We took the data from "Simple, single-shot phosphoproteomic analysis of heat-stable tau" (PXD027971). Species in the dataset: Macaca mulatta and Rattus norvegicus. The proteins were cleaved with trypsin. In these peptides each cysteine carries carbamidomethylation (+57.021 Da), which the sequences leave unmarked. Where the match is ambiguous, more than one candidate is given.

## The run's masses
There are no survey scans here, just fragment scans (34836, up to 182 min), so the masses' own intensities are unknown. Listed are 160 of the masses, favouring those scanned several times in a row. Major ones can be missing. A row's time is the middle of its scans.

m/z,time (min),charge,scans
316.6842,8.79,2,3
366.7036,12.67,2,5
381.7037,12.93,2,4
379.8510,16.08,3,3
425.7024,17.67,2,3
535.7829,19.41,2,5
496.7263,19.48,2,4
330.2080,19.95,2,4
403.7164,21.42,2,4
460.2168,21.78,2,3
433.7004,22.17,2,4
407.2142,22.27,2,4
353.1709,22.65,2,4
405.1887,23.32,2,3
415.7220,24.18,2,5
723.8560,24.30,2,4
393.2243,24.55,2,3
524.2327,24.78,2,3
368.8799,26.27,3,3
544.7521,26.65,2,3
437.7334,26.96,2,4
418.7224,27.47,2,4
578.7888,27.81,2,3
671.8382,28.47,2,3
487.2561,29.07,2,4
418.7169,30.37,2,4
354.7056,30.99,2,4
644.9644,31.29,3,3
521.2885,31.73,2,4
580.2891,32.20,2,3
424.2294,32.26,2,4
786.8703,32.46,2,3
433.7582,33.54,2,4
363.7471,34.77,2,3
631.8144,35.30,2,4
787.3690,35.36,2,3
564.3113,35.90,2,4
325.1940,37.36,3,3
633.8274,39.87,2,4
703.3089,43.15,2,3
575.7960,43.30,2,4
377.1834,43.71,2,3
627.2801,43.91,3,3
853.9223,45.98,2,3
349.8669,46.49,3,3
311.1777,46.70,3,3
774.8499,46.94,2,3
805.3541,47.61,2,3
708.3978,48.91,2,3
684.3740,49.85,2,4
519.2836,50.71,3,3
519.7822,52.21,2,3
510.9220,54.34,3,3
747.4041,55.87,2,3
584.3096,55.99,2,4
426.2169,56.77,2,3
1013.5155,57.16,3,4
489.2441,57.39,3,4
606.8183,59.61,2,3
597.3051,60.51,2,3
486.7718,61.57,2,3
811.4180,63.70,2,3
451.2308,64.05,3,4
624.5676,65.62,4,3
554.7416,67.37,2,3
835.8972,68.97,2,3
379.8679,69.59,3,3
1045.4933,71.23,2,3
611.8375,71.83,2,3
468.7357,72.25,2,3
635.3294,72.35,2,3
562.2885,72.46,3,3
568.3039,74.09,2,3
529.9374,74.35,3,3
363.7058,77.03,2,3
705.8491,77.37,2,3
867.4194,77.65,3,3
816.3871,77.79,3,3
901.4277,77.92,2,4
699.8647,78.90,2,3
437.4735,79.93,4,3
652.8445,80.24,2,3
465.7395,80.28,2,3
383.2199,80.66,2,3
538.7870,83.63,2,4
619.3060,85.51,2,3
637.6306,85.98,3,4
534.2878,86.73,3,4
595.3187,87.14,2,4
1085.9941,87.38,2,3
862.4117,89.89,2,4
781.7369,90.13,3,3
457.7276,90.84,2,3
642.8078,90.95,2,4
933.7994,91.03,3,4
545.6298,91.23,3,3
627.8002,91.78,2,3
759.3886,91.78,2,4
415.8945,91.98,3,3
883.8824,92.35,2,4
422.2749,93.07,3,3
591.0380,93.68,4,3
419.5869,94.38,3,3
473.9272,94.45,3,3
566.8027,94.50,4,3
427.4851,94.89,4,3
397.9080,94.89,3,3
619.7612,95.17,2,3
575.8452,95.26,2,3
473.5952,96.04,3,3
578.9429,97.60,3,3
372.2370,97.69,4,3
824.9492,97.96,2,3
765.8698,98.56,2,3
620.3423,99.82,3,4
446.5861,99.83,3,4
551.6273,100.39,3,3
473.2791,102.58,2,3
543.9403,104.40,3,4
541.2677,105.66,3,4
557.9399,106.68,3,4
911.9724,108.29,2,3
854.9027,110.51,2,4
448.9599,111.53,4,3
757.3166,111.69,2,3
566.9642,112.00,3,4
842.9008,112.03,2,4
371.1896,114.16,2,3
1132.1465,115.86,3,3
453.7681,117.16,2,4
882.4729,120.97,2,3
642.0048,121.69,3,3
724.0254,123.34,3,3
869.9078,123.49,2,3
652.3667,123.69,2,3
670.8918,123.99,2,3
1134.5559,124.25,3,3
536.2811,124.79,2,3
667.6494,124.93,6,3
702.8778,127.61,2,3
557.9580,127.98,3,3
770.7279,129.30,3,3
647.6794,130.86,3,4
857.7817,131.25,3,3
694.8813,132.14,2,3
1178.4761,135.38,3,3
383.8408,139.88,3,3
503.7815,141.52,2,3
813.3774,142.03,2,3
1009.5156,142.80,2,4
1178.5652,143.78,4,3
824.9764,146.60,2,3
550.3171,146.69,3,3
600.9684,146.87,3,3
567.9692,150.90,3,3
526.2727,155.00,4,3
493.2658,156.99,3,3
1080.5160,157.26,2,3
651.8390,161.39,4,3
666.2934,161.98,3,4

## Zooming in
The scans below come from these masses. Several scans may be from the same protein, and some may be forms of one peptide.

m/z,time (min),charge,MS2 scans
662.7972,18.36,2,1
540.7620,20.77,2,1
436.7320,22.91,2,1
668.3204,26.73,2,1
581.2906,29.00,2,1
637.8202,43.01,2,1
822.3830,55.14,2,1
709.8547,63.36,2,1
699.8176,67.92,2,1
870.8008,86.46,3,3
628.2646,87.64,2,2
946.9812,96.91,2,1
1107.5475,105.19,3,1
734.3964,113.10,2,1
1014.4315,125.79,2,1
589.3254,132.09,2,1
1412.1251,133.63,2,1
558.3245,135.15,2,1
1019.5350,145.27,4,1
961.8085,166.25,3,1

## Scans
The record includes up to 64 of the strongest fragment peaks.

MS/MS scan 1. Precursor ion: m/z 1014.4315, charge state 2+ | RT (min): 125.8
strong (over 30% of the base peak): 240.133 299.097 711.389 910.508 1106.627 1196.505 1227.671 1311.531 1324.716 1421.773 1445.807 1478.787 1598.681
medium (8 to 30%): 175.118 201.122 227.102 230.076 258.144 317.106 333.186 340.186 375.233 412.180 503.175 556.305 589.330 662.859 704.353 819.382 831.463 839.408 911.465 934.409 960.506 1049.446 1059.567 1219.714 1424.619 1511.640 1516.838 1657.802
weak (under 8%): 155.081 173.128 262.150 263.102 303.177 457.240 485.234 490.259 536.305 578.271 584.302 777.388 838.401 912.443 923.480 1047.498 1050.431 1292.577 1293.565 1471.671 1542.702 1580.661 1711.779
Interpretation: NDSLSSLDFDDDDVDLSR
Confidence: highly likely
Next best: none found
Source protein: Adenomatous polyposis coli protein (EGK_16751, G7MVJ3)
Annotated peaks:
y1	175.118
y2	262.150
y3	375.233
y4	490.259
y5	589.330
y6	704.353
y7	819.382
y8	934.409
y9	1049.446
y10	1196.505
y11	1311.531
y12	1424.619
y13	1511.640
y14	1598.681
y15	1711.779
b2	230.076
b3	317.106
y14-H2O	1580.661
b3-H2O	299.097
b4-H2O	412.180

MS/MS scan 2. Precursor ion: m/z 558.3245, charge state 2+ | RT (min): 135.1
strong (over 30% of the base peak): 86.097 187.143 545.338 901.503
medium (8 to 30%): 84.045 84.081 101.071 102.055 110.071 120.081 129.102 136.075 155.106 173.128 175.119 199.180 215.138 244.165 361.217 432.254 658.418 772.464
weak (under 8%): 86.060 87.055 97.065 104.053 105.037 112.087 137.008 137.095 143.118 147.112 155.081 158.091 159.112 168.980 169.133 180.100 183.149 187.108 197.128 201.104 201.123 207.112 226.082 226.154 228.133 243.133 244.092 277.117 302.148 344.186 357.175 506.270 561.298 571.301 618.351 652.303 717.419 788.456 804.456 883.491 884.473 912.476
Interpretation: TLENLLASVR
Confidence: almost certain
Next best: none found
Source protein: Coiled-coil and C2 domain-containing protein 1A (CC2D1A, F6YXZ2)
Annotated peaks:
y1	175.119
y3	361.217
y4	432.254
y5	545.338
y6	658.418
y7	772.464
y8	901.503
b2	215.138
b3	344.186
b5	571.301
y1-NH3	158.091
y8-H2O	883.491
y8-NH3	884.473
b2-H2O	197.128
a2	187.143
internal-SV-CO	159.112
internal-SV	187.108
internal-EN-H2O	226.082
internal-NL	228.133
internal-LE	243.133
internal-EN	244.092
internal-LEN	357.175
immonium E-H2O	84.045
immonium L/I	86.097
immonium N	87.055
immonium E	102.055
immonium R-NH3	112.087

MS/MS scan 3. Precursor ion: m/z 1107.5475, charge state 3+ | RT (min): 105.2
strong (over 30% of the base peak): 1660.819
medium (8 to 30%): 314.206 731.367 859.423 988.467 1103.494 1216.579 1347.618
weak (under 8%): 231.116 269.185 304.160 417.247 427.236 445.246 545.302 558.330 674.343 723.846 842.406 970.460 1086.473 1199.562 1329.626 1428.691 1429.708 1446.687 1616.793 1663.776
Interpretation: unassigned

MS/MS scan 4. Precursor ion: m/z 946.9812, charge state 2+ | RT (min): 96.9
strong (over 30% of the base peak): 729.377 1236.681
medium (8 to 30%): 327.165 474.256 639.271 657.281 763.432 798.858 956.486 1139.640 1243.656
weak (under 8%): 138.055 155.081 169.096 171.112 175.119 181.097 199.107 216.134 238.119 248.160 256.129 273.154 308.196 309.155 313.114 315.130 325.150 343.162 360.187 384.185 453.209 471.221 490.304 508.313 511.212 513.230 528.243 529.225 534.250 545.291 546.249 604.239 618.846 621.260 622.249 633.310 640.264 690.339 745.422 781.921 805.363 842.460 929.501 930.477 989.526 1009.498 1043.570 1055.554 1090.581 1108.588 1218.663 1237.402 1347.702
Interpretation: ADSGPTQPPLSLPSAPETK
Confidence: almost certain
Next best: none found
Source protein: Protein transport protein sec16 (SEC16A, F7DM84)
Annotated peaks:
y2	248.160
y4	474.256
y5	545.291
y7	729.377
y8	842.460
y9	929.501
y11	1139.640
y12	1236.681
y12++	618.846
y15++	781.921
b6	529.225
b7	657.281
y12-H2O	1218.663
y13-NH3	1347.702
b4-H2O	313.114
b6-H2O	511.212
b7-H2O	639.271
b7-NH3	640.264
internal-GP	155.081
internal-AP	169.096
internal-PT-CO	171.112
internal-PT-H2O	181.097
internal-PT	199.107
internal-GPT-H2O	238.119
internal-GPT	256.129
internal-PPL	308.196
internal-PTQ-H2O	309.155
internal-PTQ	327.165
internal-SGPT	343.162
internal-GPTQ	384.185
internal-PPLSL	508.313

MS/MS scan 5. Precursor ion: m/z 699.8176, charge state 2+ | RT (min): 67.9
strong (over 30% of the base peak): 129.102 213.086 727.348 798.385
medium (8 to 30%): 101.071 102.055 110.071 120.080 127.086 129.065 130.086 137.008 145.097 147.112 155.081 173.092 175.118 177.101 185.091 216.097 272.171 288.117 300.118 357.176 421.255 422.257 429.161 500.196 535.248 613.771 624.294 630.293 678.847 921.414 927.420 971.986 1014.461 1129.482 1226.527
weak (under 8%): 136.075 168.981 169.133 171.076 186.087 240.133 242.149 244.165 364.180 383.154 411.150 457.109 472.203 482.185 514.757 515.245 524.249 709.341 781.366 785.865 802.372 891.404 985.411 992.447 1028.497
Interpretation: TAPDSEAPPGWDR
Confidence: almost certain
Next best: none found
Source protein: a variant or close relative of Protein transport protein sec16 (SEC16A, F7DM84)
Annotated peaks:
y1	175.118
y5	630.293
y6	727.348
y6++	364.180
y7	798.385
y8	927.420
y9	1014.461
y10	1129.482
y11	1226.527
y11++	613.771
b2	173.092
b5	472.203
y6-H2O	709.341
y7-NH3	781.366
b2-H2O	155.081
a2	145.097
a3	242.149
internal-PD-CO	185.091
internal-PD	213.086
internal-SEA	288.117
internal-PDS	300.118
internal-PDSE	429.161
internal-PDSEA	500.196
immonium E	102.055

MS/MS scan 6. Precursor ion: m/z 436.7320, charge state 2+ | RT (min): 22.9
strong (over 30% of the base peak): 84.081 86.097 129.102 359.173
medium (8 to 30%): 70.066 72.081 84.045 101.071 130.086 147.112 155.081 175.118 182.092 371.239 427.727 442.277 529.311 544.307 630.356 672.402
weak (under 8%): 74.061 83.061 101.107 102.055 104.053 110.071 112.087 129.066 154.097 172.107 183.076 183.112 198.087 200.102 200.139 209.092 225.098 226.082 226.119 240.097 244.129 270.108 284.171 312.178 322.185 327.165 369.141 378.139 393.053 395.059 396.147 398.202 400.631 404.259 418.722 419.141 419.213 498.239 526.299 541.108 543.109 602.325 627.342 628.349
Interpretation: QNTSAPVR
Confidence: almost certain
Next best: none found
Source protein: Myocardin-related transcription factor B (EGK_12521, G7NPP3)
Annotated peaks:
y1	175.118
y3	371.239
y4	442.277
y5	529.311
y6	630.356
b2-H2O	225.098
b2-NH3	226.082
a1	101.071
prec-H2O++	427.727
immonium P	70.066
immonium V	72.081
immonium T	74.061
immonium Q-NH3	84.045
immonium R-NH3	112.087

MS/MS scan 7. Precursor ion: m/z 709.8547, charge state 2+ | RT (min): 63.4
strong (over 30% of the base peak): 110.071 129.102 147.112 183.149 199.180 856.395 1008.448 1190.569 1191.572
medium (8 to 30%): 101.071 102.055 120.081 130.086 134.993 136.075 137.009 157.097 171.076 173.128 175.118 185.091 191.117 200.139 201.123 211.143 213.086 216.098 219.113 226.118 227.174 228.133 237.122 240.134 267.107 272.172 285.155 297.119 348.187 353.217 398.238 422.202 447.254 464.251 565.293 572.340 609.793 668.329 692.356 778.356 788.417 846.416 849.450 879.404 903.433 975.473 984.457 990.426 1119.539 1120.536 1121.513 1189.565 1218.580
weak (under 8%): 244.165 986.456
Interpretation: ISPIETSEDVSNK
Confidence: almost certain
Next best: none found
Source protein: Syndecan (SDC4, I0FGX1)
Annotated peaks:
y1	147.112
y3	348.187
y4	447.254
y7	778.356
y8	879.404
y9	1008.448
y11	1218.580
y11++	609.793
b2	201.123
y1-H2O	129.102
y1-NH3	130.086
y9-H2O	990.426
a2	173.128
immonium E	102.055

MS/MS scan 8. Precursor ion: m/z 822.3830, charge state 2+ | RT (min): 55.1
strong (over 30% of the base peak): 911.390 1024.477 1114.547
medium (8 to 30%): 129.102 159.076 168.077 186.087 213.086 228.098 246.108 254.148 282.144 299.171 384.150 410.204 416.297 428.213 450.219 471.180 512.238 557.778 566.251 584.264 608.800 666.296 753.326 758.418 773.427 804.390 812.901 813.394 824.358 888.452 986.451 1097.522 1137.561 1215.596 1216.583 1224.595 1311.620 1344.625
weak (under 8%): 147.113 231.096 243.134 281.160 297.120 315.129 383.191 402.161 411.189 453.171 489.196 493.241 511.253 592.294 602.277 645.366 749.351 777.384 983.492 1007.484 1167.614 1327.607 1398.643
Interpretation: TGSSSSILSASSESSEK
Confidence: almost certain
Next best: none found
Source protein: Adenomatous polyposis coli protein (EGK_16751, G7MVJ3)
Annotated peaks:
y1	147.113
y4	450.219
y6	666.296
y7	753.326
y8	824.358
y9	911.390
y10	1024.477
y11	1137.561
y12	1224.595
y13	1311.620
y14	1398.643
b2	159.076
b3	246.108
y1-H2O	129.102
b3-H2O	228.098
b4-H2O	315.129
b5-H2O	402.161
b6-H2O	489.196
b7-H2O	602.277
Probably co-isolated: QGIETPEDQNDLRK, charge 2, m/z 821.91; its peaks: b2 186.087, b3 299.171, y3 416.297, b4 428.213, y5 645.366, y6 773.427, y7 888.452, y9 1114.547, y10 1215.596

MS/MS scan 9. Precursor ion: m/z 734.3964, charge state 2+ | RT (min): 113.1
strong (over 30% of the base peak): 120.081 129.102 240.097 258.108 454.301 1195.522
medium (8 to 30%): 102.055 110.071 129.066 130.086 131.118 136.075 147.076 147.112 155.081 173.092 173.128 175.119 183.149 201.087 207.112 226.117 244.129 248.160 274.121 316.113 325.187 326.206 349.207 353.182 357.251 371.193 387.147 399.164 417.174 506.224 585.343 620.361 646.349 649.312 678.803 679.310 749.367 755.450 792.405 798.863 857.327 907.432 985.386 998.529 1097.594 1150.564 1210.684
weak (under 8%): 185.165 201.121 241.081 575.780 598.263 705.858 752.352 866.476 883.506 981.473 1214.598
Interpretation: EQLVDQGIMPPLK
Confidence: almost certain
Next best: none found
Source protein: Myocardin-related transcription factor B (EGK_12521, G7NPP3)
Annotated peaks:
y1	147.112
y3	357.251
y4	454.301
y5	585.343
y7	755.450
y8	883.506
y9	998.529
y10	1097.594
y11	1210.684
b2	258.108
b3	371.193
y1-H2O	129.102
y1-NH3	130.086
y8-NH3	866.476
b2-H2O	240.097
b2-NH3	241.081
b3-H2O	353.182
b7-H2O	752.352
a1	102.055

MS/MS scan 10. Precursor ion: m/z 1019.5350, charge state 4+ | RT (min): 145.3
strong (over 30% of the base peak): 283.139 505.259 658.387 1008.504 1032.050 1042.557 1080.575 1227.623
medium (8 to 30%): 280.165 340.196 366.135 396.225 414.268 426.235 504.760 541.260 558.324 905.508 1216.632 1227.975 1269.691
Interpretation: NAPLPSLQNGPNTPNKPSSPPPPQQFVVQHSLFGSPVAK as its M+1 isotope
Confidence: less likely
Next best: NAPLPSLQN(+0.98)GPNTPNKPSSPPPPQQFVVQHSLFGSPVAK (less likely)
The extra dalton could be deamidation or an isotope peak.
Source protein: Myocardin-related transcription factor B (EGK_12521, G7NPP3), if the peptide is right
Annotated peaks, assuming the first:
y4	414.268
y6	558.324
y9	905.508
y10	1042.557
y12	1269.691
y19++	1032.050
y20++	1080.575
b3	283.139
b4	396.225
internal-PNK	340.196
internal-PSLQ	426.235

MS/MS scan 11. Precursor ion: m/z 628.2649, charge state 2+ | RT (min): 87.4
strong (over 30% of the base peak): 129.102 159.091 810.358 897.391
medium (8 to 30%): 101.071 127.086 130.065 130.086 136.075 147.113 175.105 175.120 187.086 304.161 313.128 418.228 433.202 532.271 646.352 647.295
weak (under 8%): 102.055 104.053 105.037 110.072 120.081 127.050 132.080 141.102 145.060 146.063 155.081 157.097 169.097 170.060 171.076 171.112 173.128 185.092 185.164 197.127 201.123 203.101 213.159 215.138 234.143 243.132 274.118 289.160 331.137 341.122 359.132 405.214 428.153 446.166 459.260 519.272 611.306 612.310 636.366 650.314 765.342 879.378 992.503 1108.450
Interpretation: N(+0.98)GWSYDVEER
Confidence: almost certain
Next best: none found
Source protein: NADH dehydrogenase [ubiquinone] iron-sulfur protein 4, mitochondrial (EGK_16476, A0A8J8XAH3)
Annotated peaks:
y1	175.120
y2	304.161
y3	433.202
y4	532.271
y5	647.295
y6	810.358
y7	897.391
b3	359.132
b4	446.166
y7-H2O	879.378
b3-H2O	341.122
b4-H2O	428.153
a2	145.060
a3	331.137
internal-WS	274.118
immonium E	102.055
immonium Y	136.075
immonium W	159.091

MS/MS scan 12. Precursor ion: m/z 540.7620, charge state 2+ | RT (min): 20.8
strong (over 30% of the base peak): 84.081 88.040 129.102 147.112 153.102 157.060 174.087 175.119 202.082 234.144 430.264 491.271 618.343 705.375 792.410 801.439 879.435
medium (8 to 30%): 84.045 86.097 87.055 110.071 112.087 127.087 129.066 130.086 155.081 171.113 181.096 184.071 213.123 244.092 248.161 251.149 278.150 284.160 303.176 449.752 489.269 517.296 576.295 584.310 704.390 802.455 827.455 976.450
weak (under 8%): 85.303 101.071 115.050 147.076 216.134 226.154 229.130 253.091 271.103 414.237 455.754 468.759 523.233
Interpretation: NSSSSTSPVSK
Confidence: almost certain
Next best: none found
Source protein: Adenomatous polyposis coli protein (EGK_16751, G7MVJ3)
Annotated peaks:
y1	147.112
y2	234.144
y4	430.264
y5	517.296
y6	618.343
y7	705.375
y8	792.410
y9	879.435
b2	202.082
y1-H2O	129.102
y1-NH3	130.086
y2-H2O	216.134
b2-H2O	184.071
b3-H2O	271.103
a1	87.055
a2	174.087
internal-SPV	284.160
immonium K-NH3	84.081

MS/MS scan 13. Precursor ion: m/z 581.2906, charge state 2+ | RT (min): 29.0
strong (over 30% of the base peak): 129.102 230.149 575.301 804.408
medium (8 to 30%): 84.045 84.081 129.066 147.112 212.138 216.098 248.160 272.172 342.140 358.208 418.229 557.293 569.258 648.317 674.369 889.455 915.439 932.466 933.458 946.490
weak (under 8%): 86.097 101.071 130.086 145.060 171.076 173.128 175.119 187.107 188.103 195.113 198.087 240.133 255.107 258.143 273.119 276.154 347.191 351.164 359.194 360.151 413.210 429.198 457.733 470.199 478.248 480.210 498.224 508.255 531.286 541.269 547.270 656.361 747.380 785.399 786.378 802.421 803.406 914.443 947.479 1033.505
Interpretation: AGSGSQVPTETK
Confidence: almost certain
Next best: none found
Source protein: Syndecan (SDC4, I0FGX1)
Annotated peaks:
y1	147.112
y2	248.160
y4	478.248
y5	575.301
y6	674.369
y7	802.421
y8	889.455
y9	946.490
y10	1033.505
b2	129.066
b3	216.098
b4	273.119
b5	360.151
y1-H2O	129.102
y1-NH3	130.086
y2-H2O	230.149
y3-H2O	359.194
y5-H2O	557.293
y6-H2O	656.361
y7-NH3	785.399
y10-H2O++	508.255
b3-H2O	198.087
b4-H2O	255.107
b5-H2O	342.140
b6-H2O	470.199
a2	101.071
a3	188.103
internal-GS	145.060
internal-PTET	429.198
immonium E-H2O	84.045
immonium K-NH3	84.081
Probably co-isolated: TKQGVTEAAEK, charge 2, m/z 581.31; its peaks: y2 276.154, y3 347.191, b3 358.208, y4 418.229, y5 547.270, y6 648.317, y8 804.408, y9 932.466

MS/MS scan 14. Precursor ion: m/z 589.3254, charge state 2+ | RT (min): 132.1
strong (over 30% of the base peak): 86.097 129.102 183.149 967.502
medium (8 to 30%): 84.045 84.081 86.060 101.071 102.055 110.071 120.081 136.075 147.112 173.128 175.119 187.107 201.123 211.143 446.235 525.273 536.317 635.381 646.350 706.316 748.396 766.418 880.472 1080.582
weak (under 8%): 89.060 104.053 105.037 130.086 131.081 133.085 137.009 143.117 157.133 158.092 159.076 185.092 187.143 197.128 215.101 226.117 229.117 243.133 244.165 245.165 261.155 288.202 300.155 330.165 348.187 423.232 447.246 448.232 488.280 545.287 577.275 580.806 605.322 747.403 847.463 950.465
Interpretation: PLSNMVLTFR
Confidence: almost certain
Next best: none found
Source protein: NADH dehydrogenase [ubiquinone] iron-sulfur protein 4, mitochondrial (EGK_16476, A0A8J8XAH3)
Annotated peaks:
y1	175.119
y3	423.232
y4	536.317
y5	635.381
y6	766.418
y7	880.472
y8	967.502
y9	1080.582
b2	211.143
y1-NH3	158.092
y8-NH3	950.465
a2	183.149
prec-NH3++	580.806
internal-LS-CO	173.128
internal-LS	201.123
immonium L/I	86.097
immonium M	104.053
immonium F	120.081

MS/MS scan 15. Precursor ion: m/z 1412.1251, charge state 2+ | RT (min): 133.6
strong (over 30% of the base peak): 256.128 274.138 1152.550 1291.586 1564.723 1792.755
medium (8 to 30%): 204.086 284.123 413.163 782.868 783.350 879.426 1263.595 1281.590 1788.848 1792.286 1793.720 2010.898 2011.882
Interpretation: unassigned

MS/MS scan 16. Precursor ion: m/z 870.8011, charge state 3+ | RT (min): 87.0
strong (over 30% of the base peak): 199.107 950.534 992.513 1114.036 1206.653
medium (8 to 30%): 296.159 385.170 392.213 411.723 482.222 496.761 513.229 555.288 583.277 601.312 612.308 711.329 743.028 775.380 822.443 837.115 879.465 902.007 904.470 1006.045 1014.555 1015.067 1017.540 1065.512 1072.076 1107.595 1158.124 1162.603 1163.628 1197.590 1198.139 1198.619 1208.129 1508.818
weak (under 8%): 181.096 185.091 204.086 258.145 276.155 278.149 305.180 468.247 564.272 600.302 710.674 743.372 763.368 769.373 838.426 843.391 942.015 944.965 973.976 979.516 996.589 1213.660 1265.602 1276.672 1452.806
Interpretation: TPPTADQPPPRPAAPVLPTNTVSSAK
Confidence: almost certain
Next best: none found
Source protein: Myocardin-related transcription factor B (EGK_12521, G7NPP3)
Annotated peaks:
y3	305.180
y4	392.213
y9	904.470
y10	1017.540
y12	1213.660
y15	1452.806
y18++	902.007
y19++	950.534
y20++	1014.555
y21++	1072.076
y22++	1107.595
y23++	1158.124
y24++	1206.653
y25+++	837.115
b2	199.107
b3	296.159
b5	468.247
b6	583.277
b7	711.329
y19-NH3++	942.015
y20-NH3++	1006.045
y24-NH3++	1198.139
b2-H2O	181.096
b3-H2O	278.149
internal-PTAD	385.170
internal-PPTAD	482.222
internal-PTADQ	513.229

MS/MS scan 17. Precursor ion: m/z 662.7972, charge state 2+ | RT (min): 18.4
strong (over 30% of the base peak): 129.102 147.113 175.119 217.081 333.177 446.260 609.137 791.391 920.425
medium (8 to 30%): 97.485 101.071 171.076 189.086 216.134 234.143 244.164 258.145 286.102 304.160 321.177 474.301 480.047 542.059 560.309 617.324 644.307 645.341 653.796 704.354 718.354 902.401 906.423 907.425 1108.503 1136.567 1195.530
Interpretation: TDSTESSGTQSPK
Confidence: almost certain
Next best: none found
Source protein: Adenomatous polyposis coli protein (EGK_16751, G7MVJ3)
Annotated peaks:
y1	147.113
y2	244.164
y5	560.309
y6	617.324
y7	704.354
y8	791.391
y9	920.425
y11	1108.503
b2	217.081
y1-H2O	129.102
b3-H2O	286.102
a2	189.086
prec-H2O++	653.796
immonium Q	101.071

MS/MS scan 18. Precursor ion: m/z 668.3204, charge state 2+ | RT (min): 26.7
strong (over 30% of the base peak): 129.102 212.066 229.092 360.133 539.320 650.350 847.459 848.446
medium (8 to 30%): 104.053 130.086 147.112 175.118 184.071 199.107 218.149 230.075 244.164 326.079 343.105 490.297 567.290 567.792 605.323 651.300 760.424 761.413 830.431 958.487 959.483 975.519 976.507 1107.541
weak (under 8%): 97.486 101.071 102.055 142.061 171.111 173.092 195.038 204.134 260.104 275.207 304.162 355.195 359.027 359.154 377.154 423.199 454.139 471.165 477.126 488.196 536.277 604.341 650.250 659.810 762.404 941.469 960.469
Interpretation: NNMQSGVN(+0.98)NTKK
Confidence: highly likely
Next best: none found
Source protein: NADH dehydrogenase [ubiquinone] iron-sulfur protein 4, mitochondrial (EGK_16476, A0A8J8XAH3)
Annotated peaks:
y1	147.112
y2	275.207
y4	490.297
y5	605.323
y7	761.413
y8	848.446
y9	976.507
y10	1107.541
b2	229.092
b3	360.133
b4	488.196
y1-H2O	129.102
y1-NH3	130.086
y8-H2O	830.431
y9-H2O	958.487
y9-NH3	959.483
b2-NH3	212.066
b3-NH3	343.105
b4-NH3	471.165
prec-NH3++	659.810
internal-N(+0.98)N	230.075
internal-MQ	260.104
internal-SGVN(+0.98)	359.154
immonium Q	101.071
immonium M	104.053

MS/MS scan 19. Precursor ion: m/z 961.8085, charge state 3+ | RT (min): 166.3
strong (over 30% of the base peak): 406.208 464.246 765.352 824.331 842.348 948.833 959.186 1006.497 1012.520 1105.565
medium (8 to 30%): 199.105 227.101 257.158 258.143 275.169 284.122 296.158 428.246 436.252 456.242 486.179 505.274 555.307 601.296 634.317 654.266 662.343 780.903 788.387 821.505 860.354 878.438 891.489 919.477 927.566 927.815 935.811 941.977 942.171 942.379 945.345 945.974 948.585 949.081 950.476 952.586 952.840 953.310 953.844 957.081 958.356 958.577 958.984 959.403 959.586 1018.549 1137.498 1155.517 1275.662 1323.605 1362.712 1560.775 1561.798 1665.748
Interpretation: SVSDGPESTPPTPAPTSGIVGALMEVMQK
Confidence: almost certain
Next best: none found
Source protein: Actin nucleation-promoting factor WASL (WASL, F7BU81)
Annotated peaks:
y2	275.169
y3	406.208
y4	505.274
y5	634.317
y6	765.352
y7	878.438
y9	1006.497
y10	1105.565
y12	1275.662
y13	1362.712
y15++	780.903
y20++	1012.520
b9	860.354
b14	1323.605
b18	1665.748
y2-H2O	257.158
y2-NH3	258.143
b7-H2O	654.266
b9-H2O	842.348
b12-H2O	1137.498
internal-TP	199.105
internal-PE	227.101
internal-GPE	284.122
internal-TPP	296.158
internal-PTSGI	456.242
internal-PPTPA	464.246
internal-PTSGIV	555.307

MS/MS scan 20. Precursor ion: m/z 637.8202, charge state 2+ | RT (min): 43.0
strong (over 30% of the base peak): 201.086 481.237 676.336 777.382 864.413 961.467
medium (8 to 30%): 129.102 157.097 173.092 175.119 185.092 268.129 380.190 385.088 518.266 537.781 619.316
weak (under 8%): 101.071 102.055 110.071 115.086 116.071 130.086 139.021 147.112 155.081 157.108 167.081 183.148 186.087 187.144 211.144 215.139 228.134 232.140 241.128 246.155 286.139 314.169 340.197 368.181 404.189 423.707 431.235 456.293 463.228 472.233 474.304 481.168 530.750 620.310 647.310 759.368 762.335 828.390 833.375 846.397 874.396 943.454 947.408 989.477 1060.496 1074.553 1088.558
Interpretation: AELPSTGTSNAAR
Confidence: almost certain
Next best: none found
Source protein: Myocardin-related transcription factor B (EGK_12521, G7NPP3)
Annotated peaks:
y1	175.119
y2	246.155
y4	431.235
y5	518.266
y6	619.316
y7	676.336
y8	777.382
y9	864.413
y10	961.467
y10++	481.237
y11	1074.553
y11++	537.781
b2	201.086
b3	314.169
y1-H2O	157.108
y8-H2O	759.368
y8-H2O++	380.190
y9-H2O	846.397
y9-H2O++	423.707
y10-H2O	943.454
y10-H2O++	472.233
a2	173.092
internal-PS-CO	157.097
internal-PS-H2O	167.081
internal-LP-CO	183.148
internal-PS	185.092
internal-NA	186.087
internal-LP	211.144
internal-PST-H2O	268.129
internal-PST	286.139
immonium E	102.055

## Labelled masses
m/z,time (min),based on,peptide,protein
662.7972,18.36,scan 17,TDSTESSGTQSPK,Adenomatous polyposis coli protein (G7MVJ3)
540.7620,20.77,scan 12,NSSSSTSPVSK,Adenomatous polyposis coli protein (G7MVJ3)
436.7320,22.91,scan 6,QNTSAPVR,Myocardin-related transcription factor B (G7NPP3)
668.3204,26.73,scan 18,NNMQSGVN(+0.98)NTKK,"NADH dehydrogenase [ubiquinone] iron-sulfur protein 4, mitochondrial (A0A8J8XAH3)"
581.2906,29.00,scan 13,AGSGSQVPTETK,SDC4
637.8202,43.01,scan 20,AELPSTGTSNAAR,Myocardin-related transcription factor B (G7NPP3)
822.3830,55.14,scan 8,TGSSSSILSASSESSEK,Adenomatous polyposis coli protein (G7MVJ3)
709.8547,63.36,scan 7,ISPIETSEDVSNK,SDC4
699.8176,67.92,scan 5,TAPDSEAPPGWDR,a variant or close relative of SEC16A
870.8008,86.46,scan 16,TPPTADQPPPRPAAPVLPTNTVSSAK,Myocardin-related transcription factor B (G7NPP3)
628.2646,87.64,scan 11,N(+0.98)GWSYDVEER,"NADH dehydrogenase [ubiquinone] iron-sulfur protein 4, mitochondrial (A0A8J8XAH3)"
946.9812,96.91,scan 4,ADSGPTQPPLSLPSAPETK,SEC16A
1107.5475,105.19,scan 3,unassigned,-
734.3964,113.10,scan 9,EQLVDQGIMPPLK,Myocardin-related transcription factor B (G7NPP3)
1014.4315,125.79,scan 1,NDSLSSLDFDDDDVDLSR,Adenomatous polyposis coli protein (G7MVJ3)
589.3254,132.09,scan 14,PLSNMVLTFR,"NADH dehydrogenase [ubiquinone] iron-sulfur protein 4, mitochondrial (A0A8J8XAH3)"
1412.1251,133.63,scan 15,unassigned,-
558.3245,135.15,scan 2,TLENLLASVR,CC2D1A
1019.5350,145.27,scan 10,NAPLPSLQNGPNTPNKPSSPPPPQQFVVQHSLFGSPVAK as its M+1 isotope (only a guess),"Myocardin-related transcription factor B (G7NPP3), if the peptide is right"
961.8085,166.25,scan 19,SVSDGPESTPPTPAPTSGIVGALMEVMQK,WASL

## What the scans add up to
- Scans 1, 8, 12 and 17: 4 peptides of Adenomatous polyposis coli protein (EGK_16751, G7MVJ3). These scans cover residues 1953-1970, 2333-2343, 2662-2678 and 2914-2926 of its 2937 residues.
- Scans 4 and 5: 2 peptides of Protein transport protein sec16 (SEC16A, F7DM84) or of its close relatives.
- Scans 6, 9, 16 and 20: 4 peptides of Myocardin-related transcription factor B (EGK_12521, G7NPP3). These scans cover residues 53-65, 234-259, 373-380 and 472-484 of its 1088 residues. Scan 10 may belong here too.
- Scans 7 and 13: 2 peptides of Syndecan (SDC4, I0FGX1). These scans cover residues 93-104 and 116-128 of its 198 residues.
- Scans 11, 14 and 18: 3 peptides of NADH dehydrogenase [ubiquinone] iron-sulfur protein 4, mitochondrial (EGK_16476, A0A8J8XAH3). These scans cover residues 84-95, 119-128 and 140-149 of its 174 residues.